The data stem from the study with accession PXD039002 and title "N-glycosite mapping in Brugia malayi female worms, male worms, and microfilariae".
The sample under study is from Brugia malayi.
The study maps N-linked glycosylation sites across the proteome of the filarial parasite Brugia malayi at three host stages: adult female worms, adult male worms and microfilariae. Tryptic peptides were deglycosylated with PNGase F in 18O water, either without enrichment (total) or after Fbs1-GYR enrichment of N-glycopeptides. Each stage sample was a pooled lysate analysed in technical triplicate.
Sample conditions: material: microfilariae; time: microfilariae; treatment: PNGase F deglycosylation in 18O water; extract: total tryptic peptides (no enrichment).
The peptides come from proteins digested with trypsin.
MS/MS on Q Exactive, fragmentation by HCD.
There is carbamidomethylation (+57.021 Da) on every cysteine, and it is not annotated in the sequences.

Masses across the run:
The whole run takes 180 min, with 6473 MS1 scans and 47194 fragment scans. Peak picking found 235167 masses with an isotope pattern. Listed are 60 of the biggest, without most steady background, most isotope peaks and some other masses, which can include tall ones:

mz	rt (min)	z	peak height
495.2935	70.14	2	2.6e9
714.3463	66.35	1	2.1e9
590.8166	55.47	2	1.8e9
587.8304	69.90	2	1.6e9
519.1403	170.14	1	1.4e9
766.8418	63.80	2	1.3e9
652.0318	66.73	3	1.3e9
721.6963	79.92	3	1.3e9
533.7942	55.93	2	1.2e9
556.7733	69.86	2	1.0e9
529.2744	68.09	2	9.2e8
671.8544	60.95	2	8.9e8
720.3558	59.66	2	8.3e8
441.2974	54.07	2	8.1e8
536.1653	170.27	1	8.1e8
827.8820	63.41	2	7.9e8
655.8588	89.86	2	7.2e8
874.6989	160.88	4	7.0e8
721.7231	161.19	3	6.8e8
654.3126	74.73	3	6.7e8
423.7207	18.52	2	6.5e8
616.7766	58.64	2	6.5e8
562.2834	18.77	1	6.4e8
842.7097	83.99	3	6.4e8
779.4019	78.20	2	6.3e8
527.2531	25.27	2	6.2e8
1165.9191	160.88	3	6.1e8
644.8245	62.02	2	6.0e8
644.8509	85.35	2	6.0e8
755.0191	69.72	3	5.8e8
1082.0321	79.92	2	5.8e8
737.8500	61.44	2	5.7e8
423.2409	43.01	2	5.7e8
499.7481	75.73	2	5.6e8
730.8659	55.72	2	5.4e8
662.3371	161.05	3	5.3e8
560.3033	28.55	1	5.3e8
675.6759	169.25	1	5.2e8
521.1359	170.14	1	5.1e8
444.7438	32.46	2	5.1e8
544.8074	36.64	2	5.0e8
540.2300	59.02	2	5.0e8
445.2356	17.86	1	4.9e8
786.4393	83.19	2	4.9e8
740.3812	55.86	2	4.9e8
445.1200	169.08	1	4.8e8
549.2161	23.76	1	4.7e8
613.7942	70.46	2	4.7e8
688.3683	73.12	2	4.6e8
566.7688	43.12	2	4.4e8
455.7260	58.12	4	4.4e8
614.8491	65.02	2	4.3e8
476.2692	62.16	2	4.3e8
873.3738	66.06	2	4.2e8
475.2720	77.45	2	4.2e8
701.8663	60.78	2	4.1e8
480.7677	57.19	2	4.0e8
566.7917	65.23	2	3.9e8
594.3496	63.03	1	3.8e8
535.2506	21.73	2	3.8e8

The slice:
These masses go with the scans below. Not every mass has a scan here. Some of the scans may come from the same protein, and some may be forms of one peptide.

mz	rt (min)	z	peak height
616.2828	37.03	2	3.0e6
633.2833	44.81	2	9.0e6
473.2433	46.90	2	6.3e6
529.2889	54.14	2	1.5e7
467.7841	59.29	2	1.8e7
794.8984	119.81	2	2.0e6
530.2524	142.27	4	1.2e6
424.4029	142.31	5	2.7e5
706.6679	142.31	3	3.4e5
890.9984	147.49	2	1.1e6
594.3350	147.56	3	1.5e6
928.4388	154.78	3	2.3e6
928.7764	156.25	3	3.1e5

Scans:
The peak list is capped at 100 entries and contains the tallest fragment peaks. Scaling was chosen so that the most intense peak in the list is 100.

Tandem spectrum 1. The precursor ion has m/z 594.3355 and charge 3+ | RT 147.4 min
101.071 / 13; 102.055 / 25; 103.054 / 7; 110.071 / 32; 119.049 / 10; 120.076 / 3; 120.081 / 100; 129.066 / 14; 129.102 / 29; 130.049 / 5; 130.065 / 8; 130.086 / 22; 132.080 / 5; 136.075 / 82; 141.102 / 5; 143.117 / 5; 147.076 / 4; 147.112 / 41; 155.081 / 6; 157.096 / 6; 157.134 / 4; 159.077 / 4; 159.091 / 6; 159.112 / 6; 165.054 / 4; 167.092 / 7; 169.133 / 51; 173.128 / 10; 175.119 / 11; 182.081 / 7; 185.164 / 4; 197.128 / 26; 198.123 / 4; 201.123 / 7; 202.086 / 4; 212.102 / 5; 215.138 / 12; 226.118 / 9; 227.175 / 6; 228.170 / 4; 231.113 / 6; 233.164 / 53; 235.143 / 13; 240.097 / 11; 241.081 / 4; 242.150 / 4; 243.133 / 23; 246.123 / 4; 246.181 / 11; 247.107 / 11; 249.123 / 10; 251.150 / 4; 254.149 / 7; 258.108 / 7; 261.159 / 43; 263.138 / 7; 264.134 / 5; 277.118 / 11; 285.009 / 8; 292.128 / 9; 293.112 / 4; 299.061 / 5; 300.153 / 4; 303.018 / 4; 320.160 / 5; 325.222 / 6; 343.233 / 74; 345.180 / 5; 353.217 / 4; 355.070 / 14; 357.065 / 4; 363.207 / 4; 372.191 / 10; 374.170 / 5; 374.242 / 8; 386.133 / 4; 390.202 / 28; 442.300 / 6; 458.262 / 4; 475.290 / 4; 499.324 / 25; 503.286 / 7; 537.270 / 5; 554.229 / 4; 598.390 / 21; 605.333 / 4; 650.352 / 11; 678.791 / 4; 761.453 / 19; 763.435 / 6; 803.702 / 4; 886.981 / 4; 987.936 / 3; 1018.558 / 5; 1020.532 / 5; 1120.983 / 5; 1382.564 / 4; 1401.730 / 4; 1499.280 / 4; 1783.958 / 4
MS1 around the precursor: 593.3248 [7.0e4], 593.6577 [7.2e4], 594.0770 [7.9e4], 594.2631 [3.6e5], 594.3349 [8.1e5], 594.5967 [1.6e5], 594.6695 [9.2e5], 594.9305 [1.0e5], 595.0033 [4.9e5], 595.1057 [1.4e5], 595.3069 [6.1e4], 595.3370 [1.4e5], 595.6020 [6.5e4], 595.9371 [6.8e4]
Possible sequences:
#1 IFIEFIEQYVGVPVK (99%)
Ion assignments: 147.112 y1, 246.181 y2, 343.233 y3, 442.300 y4, 499.324 y5, 598.390 y6, 761.453 y7, 1018.558 y9, 261.159 b2, 374.242 b3, 503.286 b4, 650.352 b5, 763.435 b6, 1020.532 b8, 129.102 y1-H2O, 130.086 y1-NH3, 228.170 y2-H2O, 325.222 y3-H2O, 233.164 a2, 475.290 a4, 157.096 int(VG), 169.133 int(VP-CO), 197.128 int(VP), 215.138 int(IE-CO), 235.143 int(YV-CO), 240.097 int(EQ-H2O), 243.133 int(IE), 249.123 int(EF-CO), 254.149 int(GVP), 258.108 int(EQ), 263.138 int(YV), 264.134 int(QY-CO), 277.118 int(EF), 292.128 int(QY), 320.160 int(YVG), 353.217 int(VGVP), 372.191 int(FIE-H2O), 390.202 int(FIE), 537.270 int(FIEF), 101.071 Q immonium, 102.055 E immonium, 120.081 F immonium, 136.075 Y immonium

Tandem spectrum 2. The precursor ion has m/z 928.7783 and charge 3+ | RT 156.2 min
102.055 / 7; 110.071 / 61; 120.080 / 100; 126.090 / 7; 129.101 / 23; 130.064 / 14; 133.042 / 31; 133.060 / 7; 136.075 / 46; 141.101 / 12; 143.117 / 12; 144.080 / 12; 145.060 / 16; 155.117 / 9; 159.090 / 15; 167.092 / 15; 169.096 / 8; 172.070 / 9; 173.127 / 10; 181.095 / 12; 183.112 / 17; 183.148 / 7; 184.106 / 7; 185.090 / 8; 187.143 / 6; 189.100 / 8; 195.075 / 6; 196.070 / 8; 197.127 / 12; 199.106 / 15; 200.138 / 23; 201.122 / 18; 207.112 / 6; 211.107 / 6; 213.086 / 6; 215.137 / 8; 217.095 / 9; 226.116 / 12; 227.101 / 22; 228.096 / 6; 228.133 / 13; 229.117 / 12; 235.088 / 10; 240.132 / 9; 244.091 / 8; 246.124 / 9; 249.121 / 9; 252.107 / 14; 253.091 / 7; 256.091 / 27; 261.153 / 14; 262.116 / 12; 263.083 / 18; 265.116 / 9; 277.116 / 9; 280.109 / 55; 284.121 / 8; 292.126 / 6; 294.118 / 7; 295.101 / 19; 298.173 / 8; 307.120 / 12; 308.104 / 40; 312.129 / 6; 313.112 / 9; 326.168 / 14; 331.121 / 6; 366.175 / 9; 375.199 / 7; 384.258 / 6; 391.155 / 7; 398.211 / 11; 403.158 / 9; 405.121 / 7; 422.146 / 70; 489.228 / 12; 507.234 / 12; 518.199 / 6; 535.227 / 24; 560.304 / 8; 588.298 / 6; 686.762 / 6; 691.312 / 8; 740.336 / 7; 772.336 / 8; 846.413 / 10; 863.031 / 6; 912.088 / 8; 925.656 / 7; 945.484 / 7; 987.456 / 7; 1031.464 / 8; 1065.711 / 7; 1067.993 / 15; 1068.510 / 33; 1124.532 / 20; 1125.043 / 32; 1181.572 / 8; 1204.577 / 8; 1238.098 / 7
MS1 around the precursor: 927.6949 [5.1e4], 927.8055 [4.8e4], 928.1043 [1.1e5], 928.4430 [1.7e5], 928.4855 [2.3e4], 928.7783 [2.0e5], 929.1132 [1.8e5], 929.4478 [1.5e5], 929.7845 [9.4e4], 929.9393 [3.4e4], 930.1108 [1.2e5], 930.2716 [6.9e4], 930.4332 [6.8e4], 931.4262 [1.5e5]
Possible sequences:
#1 CFNIIGNGTVVNLDSFFEELDHNK picked at isotope +2 (90%)
Ion assignments: 261.153 y2, 398.211 y3, 1031.464 y8, 1067.993 y19^2, 1124.532 y20^2, 1238.098 y22^2, 308.104 b2, 422.146 b3, 535.227 b4, 129.101 y1-H2O, 507.234 y8-H2O^2, 405.121 b3-NH3, 518.199 b4-NH3, 133.042 a1, 280.109 a2, 366.175 int(LDH), 375.199 int(FNI), 102.055 E immonium, 110.071 H immonium, 120.080 F immonium

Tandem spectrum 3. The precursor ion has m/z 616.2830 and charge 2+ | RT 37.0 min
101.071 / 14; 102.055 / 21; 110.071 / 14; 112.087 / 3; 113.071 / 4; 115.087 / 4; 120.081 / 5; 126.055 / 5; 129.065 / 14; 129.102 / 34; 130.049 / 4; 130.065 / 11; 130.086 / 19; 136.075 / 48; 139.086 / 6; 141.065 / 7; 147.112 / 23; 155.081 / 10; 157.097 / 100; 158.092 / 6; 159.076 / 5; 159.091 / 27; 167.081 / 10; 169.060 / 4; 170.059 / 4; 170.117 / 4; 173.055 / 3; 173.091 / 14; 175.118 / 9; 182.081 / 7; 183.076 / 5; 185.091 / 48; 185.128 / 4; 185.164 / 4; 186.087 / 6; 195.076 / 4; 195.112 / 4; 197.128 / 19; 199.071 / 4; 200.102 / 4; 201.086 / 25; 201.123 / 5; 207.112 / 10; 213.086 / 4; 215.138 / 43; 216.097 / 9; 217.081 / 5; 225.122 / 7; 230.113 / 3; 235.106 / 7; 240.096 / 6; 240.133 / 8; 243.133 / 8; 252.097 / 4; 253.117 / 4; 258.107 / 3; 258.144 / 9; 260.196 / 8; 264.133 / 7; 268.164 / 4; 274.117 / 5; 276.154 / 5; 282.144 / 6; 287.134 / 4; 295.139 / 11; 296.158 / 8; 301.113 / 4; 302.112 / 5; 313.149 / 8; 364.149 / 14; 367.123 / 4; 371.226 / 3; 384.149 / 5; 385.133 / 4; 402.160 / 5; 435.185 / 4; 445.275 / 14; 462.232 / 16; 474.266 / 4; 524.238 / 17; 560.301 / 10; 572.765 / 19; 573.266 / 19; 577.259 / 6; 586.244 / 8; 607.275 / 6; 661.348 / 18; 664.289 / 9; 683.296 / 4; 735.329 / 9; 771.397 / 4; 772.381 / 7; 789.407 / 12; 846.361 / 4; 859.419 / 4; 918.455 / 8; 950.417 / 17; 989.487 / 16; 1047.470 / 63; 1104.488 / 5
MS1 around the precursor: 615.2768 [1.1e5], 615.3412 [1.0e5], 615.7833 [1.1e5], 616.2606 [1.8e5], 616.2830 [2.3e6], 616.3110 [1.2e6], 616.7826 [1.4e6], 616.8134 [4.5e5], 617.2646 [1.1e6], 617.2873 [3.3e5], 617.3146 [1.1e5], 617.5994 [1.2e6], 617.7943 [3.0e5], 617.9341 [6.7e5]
Possible sequences:
#1 SPPSQASDWEK (99%)
Ion assignments: 147.112 y1, 276.154 y2, 462.232 y3, 577.259 y4, 664.289 y5, 735.329 y6, 950.417 y8, 1047.470 y9, 524.238 y9^2, 572.765 y10^2, 185.091 b2, 282.144 b3, 129.102 y1-H2O, 130.086 y1-NH3, 258.144 y2-H2O, 846.361 y7-NH3, 167.081 b2-H2O, 264.133 b3-H2O, 157.097 a2, 607.275 prec-H2O^2, 287.134 int(SQA), 295.139 int(PSQ-H2O), 313.149 int(PSQ), 402.160 int(QASD), 586.244 int(PSQASD), 101.071 Q immonium, 102.055 E immonium, 159.091 W immonium, 573.266 y10^2 M+1

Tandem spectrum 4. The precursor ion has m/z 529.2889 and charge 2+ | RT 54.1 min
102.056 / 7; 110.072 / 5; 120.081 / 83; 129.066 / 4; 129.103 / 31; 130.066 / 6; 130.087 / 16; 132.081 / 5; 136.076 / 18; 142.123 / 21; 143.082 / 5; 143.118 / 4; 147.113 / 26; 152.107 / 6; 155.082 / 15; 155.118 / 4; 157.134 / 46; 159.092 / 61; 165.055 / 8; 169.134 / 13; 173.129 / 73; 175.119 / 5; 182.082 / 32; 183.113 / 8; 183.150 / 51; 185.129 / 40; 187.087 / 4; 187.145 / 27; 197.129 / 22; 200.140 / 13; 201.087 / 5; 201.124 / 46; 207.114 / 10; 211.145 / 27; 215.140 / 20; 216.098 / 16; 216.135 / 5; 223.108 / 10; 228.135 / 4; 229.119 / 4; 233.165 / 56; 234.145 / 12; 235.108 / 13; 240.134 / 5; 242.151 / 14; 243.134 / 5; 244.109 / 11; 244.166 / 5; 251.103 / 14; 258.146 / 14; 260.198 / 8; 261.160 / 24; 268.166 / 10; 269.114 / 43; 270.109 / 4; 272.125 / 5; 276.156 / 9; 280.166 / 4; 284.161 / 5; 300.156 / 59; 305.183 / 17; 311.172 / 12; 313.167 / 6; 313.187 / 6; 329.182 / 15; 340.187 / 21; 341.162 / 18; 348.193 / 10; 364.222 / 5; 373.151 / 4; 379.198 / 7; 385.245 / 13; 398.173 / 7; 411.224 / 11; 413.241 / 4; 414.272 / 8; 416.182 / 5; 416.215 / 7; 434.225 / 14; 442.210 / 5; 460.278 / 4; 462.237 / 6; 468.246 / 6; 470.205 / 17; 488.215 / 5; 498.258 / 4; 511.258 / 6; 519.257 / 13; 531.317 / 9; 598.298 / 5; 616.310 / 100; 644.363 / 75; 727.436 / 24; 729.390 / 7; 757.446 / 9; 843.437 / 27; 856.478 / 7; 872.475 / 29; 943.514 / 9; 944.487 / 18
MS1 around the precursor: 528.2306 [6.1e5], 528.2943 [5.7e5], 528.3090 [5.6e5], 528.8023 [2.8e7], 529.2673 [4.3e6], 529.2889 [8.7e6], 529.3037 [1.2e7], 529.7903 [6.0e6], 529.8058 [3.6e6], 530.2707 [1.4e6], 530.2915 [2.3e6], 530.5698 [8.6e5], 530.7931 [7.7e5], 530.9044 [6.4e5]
Possible sequences:
#1 ITNIPGWEK (99%)
Ion assignments: 147.113 y1, 276.156 y2, 462.237 y3, 519.257 y4, 616.310 y5, 729.390 y6, 843.437 y7, 944.487 y8, 215.140 b2, 329.182 b3, 129.103 y1-H2O, 130.087 y1-NH3, 258.146 y2-H2O, 598.298 y5-H2O, 197.129 b2-H2O, 311.172 b3-H2O, 187.145 a2, 268.166 int(IPG), 341.162 int(PGW), 373.151 int(GWE), 470.205 int(PGWE), 102.056 E immonium, 159.092 W immonium
Another precursor seems to contribute: LADIPIEASK (2+, m/z 528.80): 185.129 b2, 234.145 y2, 300.156 b3, 305.183 y3, 413.241 b4, 434.225 y4, 644.363 y6, 757.446 y7, 872.475 y8, 943.514 y9

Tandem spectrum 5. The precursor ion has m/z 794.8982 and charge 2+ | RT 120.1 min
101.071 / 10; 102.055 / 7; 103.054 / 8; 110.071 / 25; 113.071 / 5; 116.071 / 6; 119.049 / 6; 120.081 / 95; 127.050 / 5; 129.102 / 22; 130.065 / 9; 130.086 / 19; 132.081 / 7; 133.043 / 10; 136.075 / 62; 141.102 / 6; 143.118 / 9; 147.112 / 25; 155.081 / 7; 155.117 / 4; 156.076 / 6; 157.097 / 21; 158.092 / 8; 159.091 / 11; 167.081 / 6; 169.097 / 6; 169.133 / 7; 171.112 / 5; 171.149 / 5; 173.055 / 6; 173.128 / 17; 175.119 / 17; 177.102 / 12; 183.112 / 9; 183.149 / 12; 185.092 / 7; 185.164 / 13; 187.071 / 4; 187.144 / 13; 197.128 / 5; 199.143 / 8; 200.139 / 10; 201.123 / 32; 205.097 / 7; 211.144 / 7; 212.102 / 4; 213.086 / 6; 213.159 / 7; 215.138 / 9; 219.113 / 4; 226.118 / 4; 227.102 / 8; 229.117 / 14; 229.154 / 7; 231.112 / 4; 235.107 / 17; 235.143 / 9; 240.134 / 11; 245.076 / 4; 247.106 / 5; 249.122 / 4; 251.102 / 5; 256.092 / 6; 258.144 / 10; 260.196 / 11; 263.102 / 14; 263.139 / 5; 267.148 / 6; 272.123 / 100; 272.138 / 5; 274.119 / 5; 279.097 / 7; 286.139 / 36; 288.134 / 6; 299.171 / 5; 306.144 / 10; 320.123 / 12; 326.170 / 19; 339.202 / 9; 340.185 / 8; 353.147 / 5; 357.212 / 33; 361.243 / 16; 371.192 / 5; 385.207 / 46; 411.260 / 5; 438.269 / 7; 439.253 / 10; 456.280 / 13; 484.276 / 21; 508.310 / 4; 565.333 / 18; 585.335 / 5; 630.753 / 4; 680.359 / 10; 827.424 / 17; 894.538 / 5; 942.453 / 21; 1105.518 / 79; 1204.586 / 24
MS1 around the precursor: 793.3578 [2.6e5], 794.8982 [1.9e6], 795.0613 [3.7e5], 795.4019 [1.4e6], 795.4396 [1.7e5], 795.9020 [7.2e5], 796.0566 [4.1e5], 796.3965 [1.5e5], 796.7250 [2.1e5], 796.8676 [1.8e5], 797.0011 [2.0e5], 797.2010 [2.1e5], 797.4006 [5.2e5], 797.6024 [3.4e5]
Possible sequences:
#1 VGDLVYDFDGFTLK (99%)
Ion assignments: 147.112 y1, 260.196 y2, 361.243 y3, 508.310 y4, 565.333 y5, 680.359 y6, 827.424 y7, 942.453 y8, 1105.518 y9, 1204.586 y10, 157.097 b2, 272.123 b3, 385.207 b4, 484.276 b5, 130.086 y1-NH3, 129.102 a2, 357.212 a4, 456.280 a5, 173.055 int(GD), 177.102 int(GF-CO), 185.164 int(LV-CO), 187.144 int(TL-CO), 197.128 int(TL-H2O), 201.123 int(DL-CO), 205.097 int(GF), 213.159 int(LV), 215.138 int(TL), 229.117 int(DL), 231.112 int(FT-H2O), 235.107 int(DF-CO), 235.143 int(VY-CO), 249.122 int(FT), 251.102 int(YD-CO), 263.102 int(DF), 263.139 int(VY), 279.097 int(YD), 286.139 int(GDL), 288.134 int(GFT-H2O), 306.144 int(GFT), 320.123 int(FDG), 120.081 F immonium, 136.075 Y immonium

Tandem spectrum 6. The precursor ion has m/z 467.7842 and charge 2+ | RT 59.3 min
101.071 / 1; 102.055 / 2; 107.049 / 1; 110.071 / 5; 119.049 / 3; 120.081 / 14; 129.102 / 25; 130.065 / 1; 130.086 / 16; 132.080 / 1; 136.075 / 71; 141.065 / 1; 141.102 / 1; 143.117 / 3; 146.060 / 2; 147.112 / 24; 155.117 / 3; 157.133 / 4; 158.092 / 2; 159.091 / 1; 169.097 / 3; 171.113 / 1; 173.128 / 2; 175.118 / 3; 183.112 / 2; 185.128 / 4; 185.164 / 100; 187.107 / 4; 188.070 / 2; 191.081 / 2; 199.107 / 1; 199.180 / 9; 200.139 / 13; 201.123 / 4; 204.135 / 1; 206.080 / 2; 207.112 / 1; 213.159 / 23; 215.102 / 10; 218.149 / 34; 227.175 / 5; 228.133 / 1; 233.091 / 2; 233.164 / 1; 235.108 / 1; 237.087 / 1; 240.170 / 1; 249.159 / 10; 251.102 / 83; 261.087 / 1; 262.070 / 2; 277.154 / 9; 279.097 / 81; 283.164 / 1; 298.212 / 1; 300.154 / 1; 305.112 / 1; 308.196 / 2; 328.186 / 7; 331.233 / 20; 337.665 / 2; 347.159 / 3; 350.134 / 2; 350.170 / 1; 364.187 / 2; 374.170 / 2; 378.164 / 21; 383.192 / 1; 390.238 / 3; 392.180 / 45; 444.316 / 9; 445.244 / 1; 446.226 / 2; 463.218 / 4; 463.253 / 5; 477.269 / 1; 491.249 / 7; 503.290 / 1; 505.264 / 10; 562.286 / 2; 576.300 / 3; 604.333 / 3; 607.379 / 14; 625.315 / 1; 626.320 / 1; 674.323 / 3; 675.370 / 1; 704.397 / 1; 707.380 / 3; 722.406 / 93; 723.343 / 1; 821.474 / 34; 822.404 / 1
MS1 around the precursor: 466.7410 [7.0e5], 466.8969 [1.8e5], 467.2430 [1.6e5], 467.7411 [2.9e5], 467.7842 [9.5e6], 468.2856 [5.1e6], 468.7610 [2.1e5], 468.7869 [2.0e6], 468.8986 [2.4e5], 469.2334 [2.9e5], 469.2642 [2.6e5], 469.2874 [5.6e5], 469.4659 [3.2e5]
Possible sequences:
#1 IVDYLIAK (99%)
Ion assignments: 147.112 y1, 218.149 y2, 331.233 y3, 444.316 y4, 607.379 y5, 722.406 y6, 821.474 y7, 213.159 b2, 328.186 b3, 491.249 b4, 604.333 b5, 129.102 y1-H2O, 130.086 y1-NH3, 200.139 y2-H2O, 201.123 y2-NH3, 704.397 y6-H2O, 185.164 a2, 463.253 a4, 157.133 int(IA-CO), 185.128 int(IA), 187.107 int(VD-CO), 199.180 int(LI-CO), 215.102 int(VD), 227.175 int(LI), 249.159 int(YL-CO), 251.102 int(DY-CO), 277.154 int(YL), 279.097 int(DY), 298.212 int(LIA), 378.164 int(VDY), 390.238 int(YLI), 392.180 int(DYL), 505.264 int(DYLI), 136.075 Y immonium

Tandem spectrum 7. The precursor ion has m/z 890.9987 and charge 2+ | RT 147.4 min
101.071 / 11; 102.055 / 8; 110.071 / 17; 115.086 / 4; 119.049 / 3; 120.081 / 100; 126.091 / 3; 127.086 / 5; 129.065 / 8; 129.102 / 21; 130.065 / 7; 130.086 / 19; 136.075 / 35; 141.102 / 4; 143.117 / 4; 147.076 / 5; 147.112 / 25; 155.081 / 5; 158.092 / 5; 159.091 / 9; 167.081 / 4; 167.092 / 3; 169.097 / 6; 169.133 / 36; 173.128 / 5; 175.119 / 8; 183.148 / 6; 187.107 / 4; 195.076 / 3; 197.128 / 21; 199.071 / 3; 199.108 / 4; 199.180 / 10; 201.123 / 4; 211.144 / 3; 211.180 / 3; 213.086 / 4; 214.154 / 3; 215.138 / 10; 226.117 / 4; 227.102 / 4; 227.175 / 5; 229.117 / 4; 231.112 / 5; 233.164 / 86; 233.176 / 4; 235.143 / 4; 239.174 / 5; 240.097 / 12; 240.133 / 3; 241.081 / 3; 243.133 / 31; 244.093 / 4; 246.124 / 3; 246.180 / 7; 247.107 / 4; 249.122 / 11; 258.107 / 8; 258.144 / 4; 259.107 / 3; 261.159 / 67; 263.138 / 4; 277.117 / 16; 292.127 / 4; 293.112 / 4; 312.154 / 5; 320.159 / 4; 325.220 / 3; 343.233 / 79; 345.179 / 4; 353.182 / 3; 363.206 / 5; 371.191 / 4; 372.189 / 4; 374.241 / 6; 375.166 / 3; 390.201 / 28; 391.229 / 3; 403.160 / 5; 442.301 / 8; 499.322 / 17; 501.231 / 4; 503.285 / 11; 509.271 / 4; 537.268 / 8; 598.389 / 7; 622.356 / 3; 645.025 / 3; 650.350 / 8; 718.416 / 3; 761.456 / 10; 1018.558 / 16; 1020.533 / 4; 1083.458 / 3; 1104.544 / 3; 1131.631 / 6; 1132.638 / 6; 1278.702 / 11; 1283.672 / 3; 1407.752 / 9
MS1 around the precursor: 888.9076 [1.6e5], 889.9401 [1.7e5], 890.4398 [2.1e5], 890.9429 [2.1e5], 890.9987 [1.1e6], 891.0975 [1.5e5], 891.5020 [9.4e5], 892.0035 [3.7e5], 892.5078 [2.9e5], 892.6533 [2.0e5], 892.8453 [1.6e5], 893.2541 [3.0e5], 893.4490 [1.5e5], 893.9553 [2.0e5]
The same neutral mass as scan 1, in a different charge state and at about the same time. Recurring here: that scan's y1, y2, y3, y4, y5, y6, y7 and y9.
Possible sequences:
#1 IFIEFIEQYVGVPVK (99%)
Ion assignments: 147.112 y1, 246.180 y2, 343.233 y3, 442.301 y4, 499.322 y5, 598.389 y6, 761.456 y7, 1018.558 y9, 1131.631 y10, 1278.702 y11, 1407.752 y12, 261.159 b2, 374.241 b3, 503.285 b4, 650.350 b5, 1020.533 b8, 129.102 y1-H2O, 130.086 y1-NH3, 325.220 y3-H2O, 233.164 a2, 622.356 a5, 169.133 int(VP-CO), 197.128 int(VP), 215.138 int(IE-CO), 235.143 int(YV-CO), 240.097 int(EQ-H2O), 243.133 int(IE), 249.122 int(EF-CO), 258.107 int(EQ), 259.107 int(EF-H2O), 263.138 int(YV), 277.117 int(EF), 292.127 int(QY), 320.159 int(YVG), 353.182 int(IEQ-H2O), 371.191 int(IEQ), 372.189 int(FIE-H2O), 390.201 int(FIE), 537.268 int(FIEF), 101.071 Q immonium, 102.055 E immonium, 120.081 F immonium, 136.075 Y immonium, 1132.638 y10 M+1

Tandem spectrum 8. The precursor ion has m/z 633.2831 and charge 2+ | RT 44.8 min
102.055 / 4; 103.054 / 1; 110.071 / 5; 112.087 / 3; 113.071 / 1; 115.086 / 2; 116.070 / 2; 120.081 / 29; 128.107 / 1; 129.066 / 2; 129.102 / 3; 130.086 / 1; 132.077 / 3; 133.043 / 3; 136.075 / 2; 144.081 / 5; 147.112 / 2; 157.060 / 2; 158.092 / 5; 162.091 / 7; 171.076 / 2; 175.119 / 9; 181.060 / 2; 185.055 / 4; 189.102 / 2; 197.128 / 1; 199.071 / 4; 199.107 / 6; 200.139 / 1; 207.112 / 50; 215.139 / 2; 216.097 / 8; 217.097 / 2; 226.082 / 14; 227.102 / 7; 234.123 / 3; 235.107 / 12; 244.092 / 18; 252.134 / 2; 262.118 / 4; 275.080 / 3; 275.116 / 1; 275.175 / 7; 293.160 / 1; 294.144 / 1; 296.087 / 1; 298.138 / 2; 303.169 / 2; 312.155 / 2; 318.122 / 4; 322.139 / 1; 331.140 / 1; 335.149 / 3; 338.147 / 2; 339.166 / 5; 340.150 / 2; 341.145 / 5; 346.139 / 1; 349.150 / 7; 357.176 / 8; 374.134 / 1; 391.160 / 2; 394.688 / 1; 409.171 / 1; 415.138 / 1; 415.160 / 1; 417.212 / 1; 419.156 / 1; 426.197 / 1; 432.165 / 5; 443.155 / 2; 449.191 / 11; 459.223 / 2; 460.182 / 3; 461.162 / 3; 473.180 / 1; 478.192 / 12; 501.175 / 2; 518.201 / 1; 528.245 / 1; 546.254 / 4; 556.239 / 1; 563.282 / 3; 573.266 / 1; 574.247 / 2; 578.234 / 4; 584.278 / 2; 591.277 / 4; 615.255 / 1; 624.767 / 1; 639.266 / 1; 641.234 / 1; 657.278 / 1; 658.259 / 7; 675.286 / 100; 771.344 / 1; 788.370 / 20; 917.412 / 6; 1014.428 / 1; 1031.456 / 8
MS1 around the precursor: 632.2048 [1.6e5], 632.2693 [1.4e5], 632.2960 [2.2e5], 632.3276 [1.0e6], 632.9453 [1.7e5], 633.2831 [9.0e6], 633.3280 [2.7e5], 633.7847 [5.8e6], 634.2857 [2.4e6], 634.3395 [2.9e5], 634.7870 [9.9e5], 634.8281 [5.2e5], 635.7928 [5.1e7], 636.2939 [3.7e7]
Possible sequences:
#1 SFNELPENCR (99%)
Ion assignments: 175.119 y1, 335.149 y2, 449.191 y3, 578.234 y4, 675.286 y5, 338.147 y5^2, 788.370 y6, 394.688 y6^2, 917.412 y7, 1031.456 y8, 235.107 b2, 349.150 b3, 478.192 b4, 591.277 b5, 158.092 y1-NH3, 318.122 y2-NH3, 432.165 y3-NH3, 657.278 y5-H2O, 658.259 y5-NH3, 771.344 y6-NH3, 1014.428 y8-NH3, 217.097 b2-H2O, 331.140 b3-H2O, 460.182 b4-H2O, 461.162 b4-NH3, 573.266 b5-H2O, 574.247 b5-NH3, 207.112 a2, 563.282 a5, 624.767 prec-NH3^2, 199.107 int(PE-CO), 216.097 int(NE-CO), 226.082 int(NE-H2O), 227.102 int(PE), 234.123 int(FN-CO), 244.092 int(NE), 262.118 int(FN), 275.080 int(NC), 339.166 int(NEL-H2O), 341.145 int(PEN), 357.176 int(NEL), 391.160 int(FNE), 501.175 int(PENC), 102.055 E immonium, 112.087 R-NH3 immonium, 120.081 F immonium, 133.043 C(cam) immonium

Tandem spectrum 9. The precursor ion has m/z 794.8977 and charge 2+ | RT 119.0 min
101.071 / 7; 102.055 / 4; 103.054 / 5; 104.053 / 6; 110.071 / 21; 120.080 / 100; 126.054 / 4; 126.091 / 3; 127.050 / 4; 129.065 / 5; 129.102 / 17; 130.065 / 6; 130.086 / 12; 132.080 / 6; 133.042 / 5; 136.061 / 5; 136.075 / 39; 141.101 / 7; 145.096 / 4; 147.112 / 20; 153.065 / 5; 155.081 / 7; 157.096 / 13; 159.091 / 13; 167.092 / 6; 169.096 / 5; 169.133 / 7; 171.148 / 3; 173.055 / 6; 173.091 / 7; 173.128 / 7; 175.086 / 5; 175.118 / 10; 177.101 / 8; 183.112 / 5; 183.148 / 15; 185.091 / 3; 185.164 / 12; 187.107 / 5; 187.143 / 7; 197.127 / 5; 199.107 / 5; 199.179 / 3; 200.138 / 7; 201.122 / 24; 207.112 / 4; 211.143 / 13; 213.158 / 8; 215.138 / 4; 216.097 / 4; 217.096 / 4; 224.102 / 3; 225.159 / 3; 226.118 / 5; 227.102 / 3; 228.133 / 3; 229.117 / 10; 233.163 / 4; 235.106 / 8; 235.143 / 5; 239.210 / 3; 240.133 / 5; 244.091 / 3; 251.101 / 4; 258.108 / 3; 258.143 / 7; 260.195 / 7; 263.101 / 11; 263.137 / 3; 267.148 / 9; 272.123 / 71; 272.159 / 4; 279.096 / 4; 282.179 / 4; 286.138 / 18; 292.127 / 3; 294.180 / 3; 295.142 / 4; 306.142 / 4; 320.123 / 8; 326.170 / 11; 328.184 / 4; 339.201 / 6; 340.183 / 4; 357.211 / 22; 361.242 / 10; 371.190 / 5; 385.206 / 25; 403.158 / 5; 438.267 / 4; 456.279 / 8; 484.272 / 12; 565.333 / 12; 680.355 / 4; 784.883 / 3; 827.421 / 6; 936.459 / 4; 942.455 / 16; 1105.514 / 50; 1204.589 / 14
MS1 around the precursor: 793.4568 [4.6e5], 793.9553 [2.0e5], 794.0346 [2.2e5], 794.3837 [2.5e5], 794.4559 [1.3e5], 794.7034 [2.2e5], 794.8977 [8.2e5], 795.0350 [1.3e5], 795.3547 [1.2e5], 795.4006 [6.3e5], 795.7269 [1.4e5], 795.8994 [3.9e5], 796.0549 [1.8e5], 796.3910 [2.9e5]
Same precursor as scan 5. The peaks in common include scan 5's y2, y3, y5, y6, y7, y8, y9 and y10.
Possible sequences:
#1 VGDLVYDFDGFTLK (99%)
Ion assignments: 147.112 y1, 260.195 y2, 361.242 y3, 565.333 y5, 680.355 y6, 827.421 y7, 942.455 y8, 1105.514 y9, 1204.589 y10, 157.096 b2, 272.123 b3, 385.206 b4, 484.272 b5, 130.086 y1-NH3, 129.102 a2, 357.211 a4, 456.279 a5, 173.055 int(GD), 185.164 int(LV-CO), 187.143 int(TL-CO), 197.127 int(TL-H2O), 201.122 int(DL-CO), 213.158 int(LV), 215.138 int(TL), 229.117 int(DL), 235.106 int(DF-CO), 235.143 int(VY-CO), 251.101 int(YD-CO), 263.101 int(DF), 263.137 int(VY), 279.096 int(YD), 286.138 int(GDL), 306.142 int(GFT), 320.123 int(FDG), 328.184 int(DLV), 120.080 F immonium, 136.075 Y immonium

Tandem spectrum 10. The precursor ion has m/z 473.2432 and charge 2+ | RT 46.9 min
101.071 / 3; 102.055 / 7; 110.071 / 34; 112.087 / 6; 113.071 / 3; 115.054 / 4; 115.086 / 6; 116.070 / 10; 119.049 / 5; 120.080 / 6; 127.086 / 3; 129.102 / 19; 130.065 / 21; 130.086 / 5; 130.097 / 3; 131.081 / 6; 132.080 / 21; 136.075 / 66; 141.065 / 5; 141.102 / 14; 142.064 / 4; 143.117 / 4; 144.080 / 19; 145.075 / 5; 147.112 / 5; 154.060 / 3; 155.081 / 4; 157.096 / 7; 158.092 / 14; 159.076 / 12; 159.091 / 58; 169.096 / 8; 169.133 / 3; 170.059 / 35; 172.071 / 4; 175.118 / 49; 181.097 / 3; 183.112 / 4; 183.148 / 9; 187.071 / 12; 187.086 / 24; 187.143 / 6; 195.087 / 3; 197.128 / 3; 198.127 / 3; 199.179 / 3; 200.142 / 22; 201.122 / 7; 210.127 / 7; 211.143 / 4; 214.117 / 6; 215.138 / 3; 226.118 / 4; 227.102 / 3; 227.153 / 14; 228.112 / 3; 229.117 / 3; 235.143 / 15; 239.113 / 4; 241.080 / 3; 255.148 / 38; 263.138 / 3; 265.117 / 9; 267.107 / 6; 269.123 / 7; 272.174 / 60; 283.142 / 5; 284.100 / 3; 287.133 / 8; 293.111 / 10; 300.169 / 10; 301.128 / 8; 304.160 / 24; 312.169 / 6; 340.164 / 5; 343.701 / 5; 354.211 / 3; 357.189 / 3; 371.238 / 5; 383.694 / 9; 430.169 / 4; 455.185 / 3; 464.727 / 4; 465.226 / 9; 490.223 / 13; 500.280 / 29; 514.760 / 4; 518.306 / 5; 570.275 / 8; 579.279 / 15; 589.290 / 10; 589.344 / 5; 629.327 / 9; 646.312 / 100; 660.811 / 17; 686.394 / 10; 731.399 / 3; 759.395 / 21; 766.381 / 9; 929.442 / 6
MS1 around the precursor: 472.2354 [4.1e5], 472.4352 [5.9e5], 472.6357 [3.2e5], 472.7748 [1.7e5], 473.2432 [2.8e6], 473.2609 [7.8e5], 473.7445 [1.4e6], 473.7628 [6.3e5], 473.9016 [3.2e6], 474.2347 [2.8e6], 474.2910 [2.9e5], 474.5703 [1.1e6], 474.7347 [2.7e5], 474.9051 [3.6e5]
Possible sequences:
#1 WIGVGEER (99%)
Ion assignments: 175.118 y1, 304.160 y2, 490.223 y4, 589.290 y5, 646.312 y6, 759.395 y7, 300.169 b2, 357.189 b3, 158.092 y1-NH3, 287.133 y2-NH3, 272.174 a2, 464.727 prec-NH3^2, 214.117 int(GVG), 102.055 E immonium, 112.087 R-NH3 immonium, 159.091 W immonium

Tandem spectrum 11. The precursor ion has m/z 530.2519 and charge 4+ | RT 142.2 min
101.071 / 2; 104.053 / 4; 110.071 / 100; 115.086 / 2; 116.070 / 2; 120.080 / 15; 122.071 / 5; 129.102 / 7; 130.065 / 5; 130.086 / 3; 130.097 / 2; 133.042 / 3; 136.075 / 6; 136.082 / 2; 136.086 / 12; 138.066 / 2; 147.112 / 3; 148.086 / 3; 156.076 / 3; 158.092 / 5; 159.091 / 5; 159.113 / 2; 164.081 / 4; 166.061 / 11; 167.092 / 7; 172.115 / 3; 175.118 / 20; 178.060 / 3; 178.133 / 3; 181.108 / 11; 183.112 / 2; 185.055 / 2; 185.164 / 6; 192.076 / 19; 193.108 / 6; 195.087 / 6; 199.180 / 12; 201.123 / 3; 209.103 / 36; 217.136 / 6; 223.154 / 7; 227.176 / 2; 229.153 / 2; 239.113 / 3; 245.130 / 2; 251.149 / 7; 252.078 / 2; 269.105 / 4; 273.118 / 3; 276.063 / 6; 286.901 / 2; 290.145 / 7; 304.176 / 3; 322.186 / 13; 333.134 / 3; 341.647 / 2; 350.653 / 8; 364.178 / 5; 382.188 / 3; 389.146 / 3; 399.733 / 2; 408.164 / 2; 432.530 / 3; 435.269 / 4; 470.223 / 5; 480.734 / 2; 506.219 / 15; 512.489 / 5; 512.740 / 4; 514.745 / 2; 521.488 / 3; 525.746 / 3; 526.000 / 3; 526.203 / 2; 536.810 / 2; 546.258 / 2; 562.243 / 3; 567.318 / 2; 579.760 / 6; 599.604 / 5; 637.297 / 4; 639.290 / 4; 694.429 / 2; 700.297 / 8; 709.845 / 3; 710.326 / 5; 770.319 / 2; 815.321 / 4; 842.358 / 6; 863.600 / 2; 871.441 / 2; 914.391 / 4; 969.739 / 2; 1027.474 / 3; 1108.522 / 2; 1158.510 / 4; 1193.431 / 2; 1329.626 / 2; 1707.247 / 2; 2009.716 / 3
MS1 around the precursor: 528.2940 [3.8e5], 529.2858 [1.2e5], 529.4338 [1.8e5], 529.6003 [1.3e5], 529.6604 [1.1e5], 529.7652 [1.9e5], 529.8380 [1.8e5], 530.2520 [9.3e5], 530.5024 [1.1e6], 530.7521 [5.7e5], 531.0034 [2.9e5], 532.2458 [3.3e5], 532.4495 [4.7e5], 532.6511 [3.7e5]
Possible sequences:
#1 AHLICDIHMLVDGHSEDR (99%)
Ion assignments: 175.118 y1, 290.145 y2, 506.219 y4, 700.297 y6, 350.653 y6^2, 815.321 y7, 408.164 y7^2, 914.391 y8, 1027.474 y9, 1158.510 y10, 579.760 y10^2, 432.530 y11^3, 470.223 y12^3, 842.358 y14^2, 599.604 y15^3, 637.297 y16^3, 512.489 y17^4, 209.103 b2, 322.186 b3, 435.269 b4, 710.326 b6, 480.734 b8^2, 546.258 b9^2, 709.845 b12^2, 158.092 y1-NH3, 273.118 y2-NH3, 341.647 y6-H2O^2, 639.290 y11-H2O^2, 304.176 b3-H2O, 181.108 a2, 525.746 prec-H2O^4, 167.092 int(GH-CO), 195.087 int(GH), 199.180 int(LI-CO), 217.136 int(ML-CO), 223.154 int(HL-CO), 227.176 int(LI), 245.130 int(ML), 251.149 int(HL), 269.105 int(HM), 276.063 int(CD), 382.188 int(IHM), 389.146 int(ICD), 526.203 int(CDIH), 104.053 M immonium, 110.071 H immonium, 133.042 C(cam) immonium, 512.740 y17^4 M+1, 526.000 prec-H2O^4 M+1

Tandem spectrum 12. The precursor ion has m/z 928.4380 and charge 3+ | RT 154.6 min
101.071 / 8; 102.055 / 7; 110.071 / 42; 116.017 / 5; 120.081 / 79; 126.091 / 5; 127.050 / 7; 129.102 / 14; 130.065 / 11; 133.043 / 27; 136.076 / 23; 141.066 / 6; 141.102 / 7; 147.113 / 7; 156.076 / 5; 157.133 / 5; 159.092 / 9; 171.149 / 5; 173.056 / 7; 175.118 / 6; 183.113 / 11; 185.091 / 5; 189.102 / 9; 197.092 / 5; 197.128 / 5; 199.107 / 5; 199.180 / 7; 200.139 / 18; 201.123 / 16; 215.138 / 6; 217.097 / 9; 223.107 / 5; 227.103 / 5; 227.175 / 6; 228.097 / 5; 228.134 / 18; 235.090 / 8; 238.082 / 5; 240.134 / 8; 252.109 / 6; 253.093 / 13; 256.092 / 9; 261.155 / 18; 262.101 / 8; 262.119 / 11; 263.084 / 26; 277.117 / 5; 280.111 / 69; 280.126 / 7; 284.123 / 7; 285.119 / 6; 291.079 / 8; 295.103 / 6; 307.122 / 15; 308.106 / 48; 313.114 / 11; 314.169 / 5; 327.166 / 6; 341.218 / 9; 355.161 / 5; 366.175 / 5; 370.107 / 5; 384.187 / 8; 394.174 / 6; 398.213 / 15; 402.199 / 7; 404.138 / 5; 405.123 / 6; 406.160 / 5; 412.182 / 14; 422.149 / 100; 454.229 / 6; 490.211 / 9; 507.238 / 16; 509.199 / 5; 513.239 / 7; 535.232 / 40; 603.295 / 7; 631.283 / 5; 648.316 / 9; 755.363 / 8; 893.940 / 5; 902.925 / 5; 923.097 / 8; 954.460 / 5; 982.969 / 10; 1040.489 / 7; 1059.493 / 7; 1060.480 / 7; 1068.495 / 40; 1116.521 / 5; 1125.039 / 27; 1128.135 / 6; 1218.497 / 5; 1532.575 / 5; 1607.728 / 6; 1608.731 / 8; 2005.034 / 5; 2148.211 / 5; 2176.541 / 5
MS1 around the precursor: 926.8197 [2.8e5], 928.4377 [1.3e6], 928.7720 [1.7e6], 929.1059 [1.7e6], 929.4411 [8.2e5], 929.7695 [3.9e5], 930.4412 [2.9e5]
Possible sequences:
#1 CFNIIGN(+0.98)GTVVNLDSFFEELDHNK (55%)
#2 CFNIIGNGTVVN(+0.98)LDSFFEELDHNK (20%)
The site of the modification is ambiguous.
Ion assignments (best match): 147.113 y1, 261.155 y2, 398.213 y3, 513.239 y4, 755.363 y6, 1607.728 y13, 1068.495 y19^2, 1125.039 y20^2, 308.106 b2, 422.149 b3, 535.232 b4, 648.316 b5, 129.102 y1-H2O, 507.238 y8-H2O^2, 1116.521 y20-NH3^2, 404.138 b3-H2O, 405.123 b3-NH3, 631.283 b5-NH3, 1059.493 b10-H2O, 1060.480 b10-NH3, 133.043 a1, 280.111 a2, 173.056 int(GN(+0.98)), 183.113 int(TV-H2O), 199.180 int(II-CO), 200.139 int(NI-CO), 201.123 int(TV), 227.175 int(II), 228.134 int(NI), 252.109 int(HN), 253.093 int(DH), 262.119 int(FN), 277.117 int(FE), 341.218 int(NII), 366.175 int(LDH), 406.160 int(FEE), 102.055 E immonium, 110.071 H immonium, 120.081 F immonium, 1608.731 y13 M+1

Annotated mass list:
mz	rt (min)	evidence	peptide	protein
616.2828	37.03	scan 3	SPPSQASDWEK	Bm1_50695
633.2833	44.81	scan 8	SFNELPENCR	Bm1_50695
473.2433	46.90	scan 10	WIGVGEER	Bm1_50695
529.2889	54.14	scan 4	ITNIPGWEK	Bm1_50695
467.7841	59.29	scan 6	IVDYLIAK	Bm1_50695
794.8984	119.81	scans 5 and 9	VGDLVYDFDGFTLK	Bm1_50695
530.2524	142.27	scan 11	AHLICDIHMLVDGHSEDR	Bm1_50695
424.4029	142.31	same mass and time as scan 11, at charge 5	AHLICDIHMLVDGHSEDR	Bm1_50695
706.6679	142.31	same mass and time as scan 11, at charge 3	AHLICDIHMLVDGHSEDR	Bm1_50695
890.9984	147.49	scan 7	IFIEFIEQYVGVPVK	Bm1_50695
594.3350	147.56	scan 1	IFIEFIEQYVGVPVK	Bm1_50695
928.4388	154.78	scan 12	CFNIIGN(+0.98)GTVVNLDSFFEELDHNK (uncertain)	Bm1_50695, if the peptide is right
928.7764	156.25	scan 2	CFNIIGNGTVVNLDSFFEELDHNK picked at isotope +2	Bm1_50695

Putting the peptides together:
- Scans 1, 2, 3, 4, 5, 6, 7, 8, 9, 10 and 11: 9 peptides of Adenylosuccinate synthetase (Bm1_50695, A8QE42). These scans cover residues 26-33, 73-105, 113-130, 158-171, 365-375 and 395-427 of its 435 residues. Scan 12 may belong here too.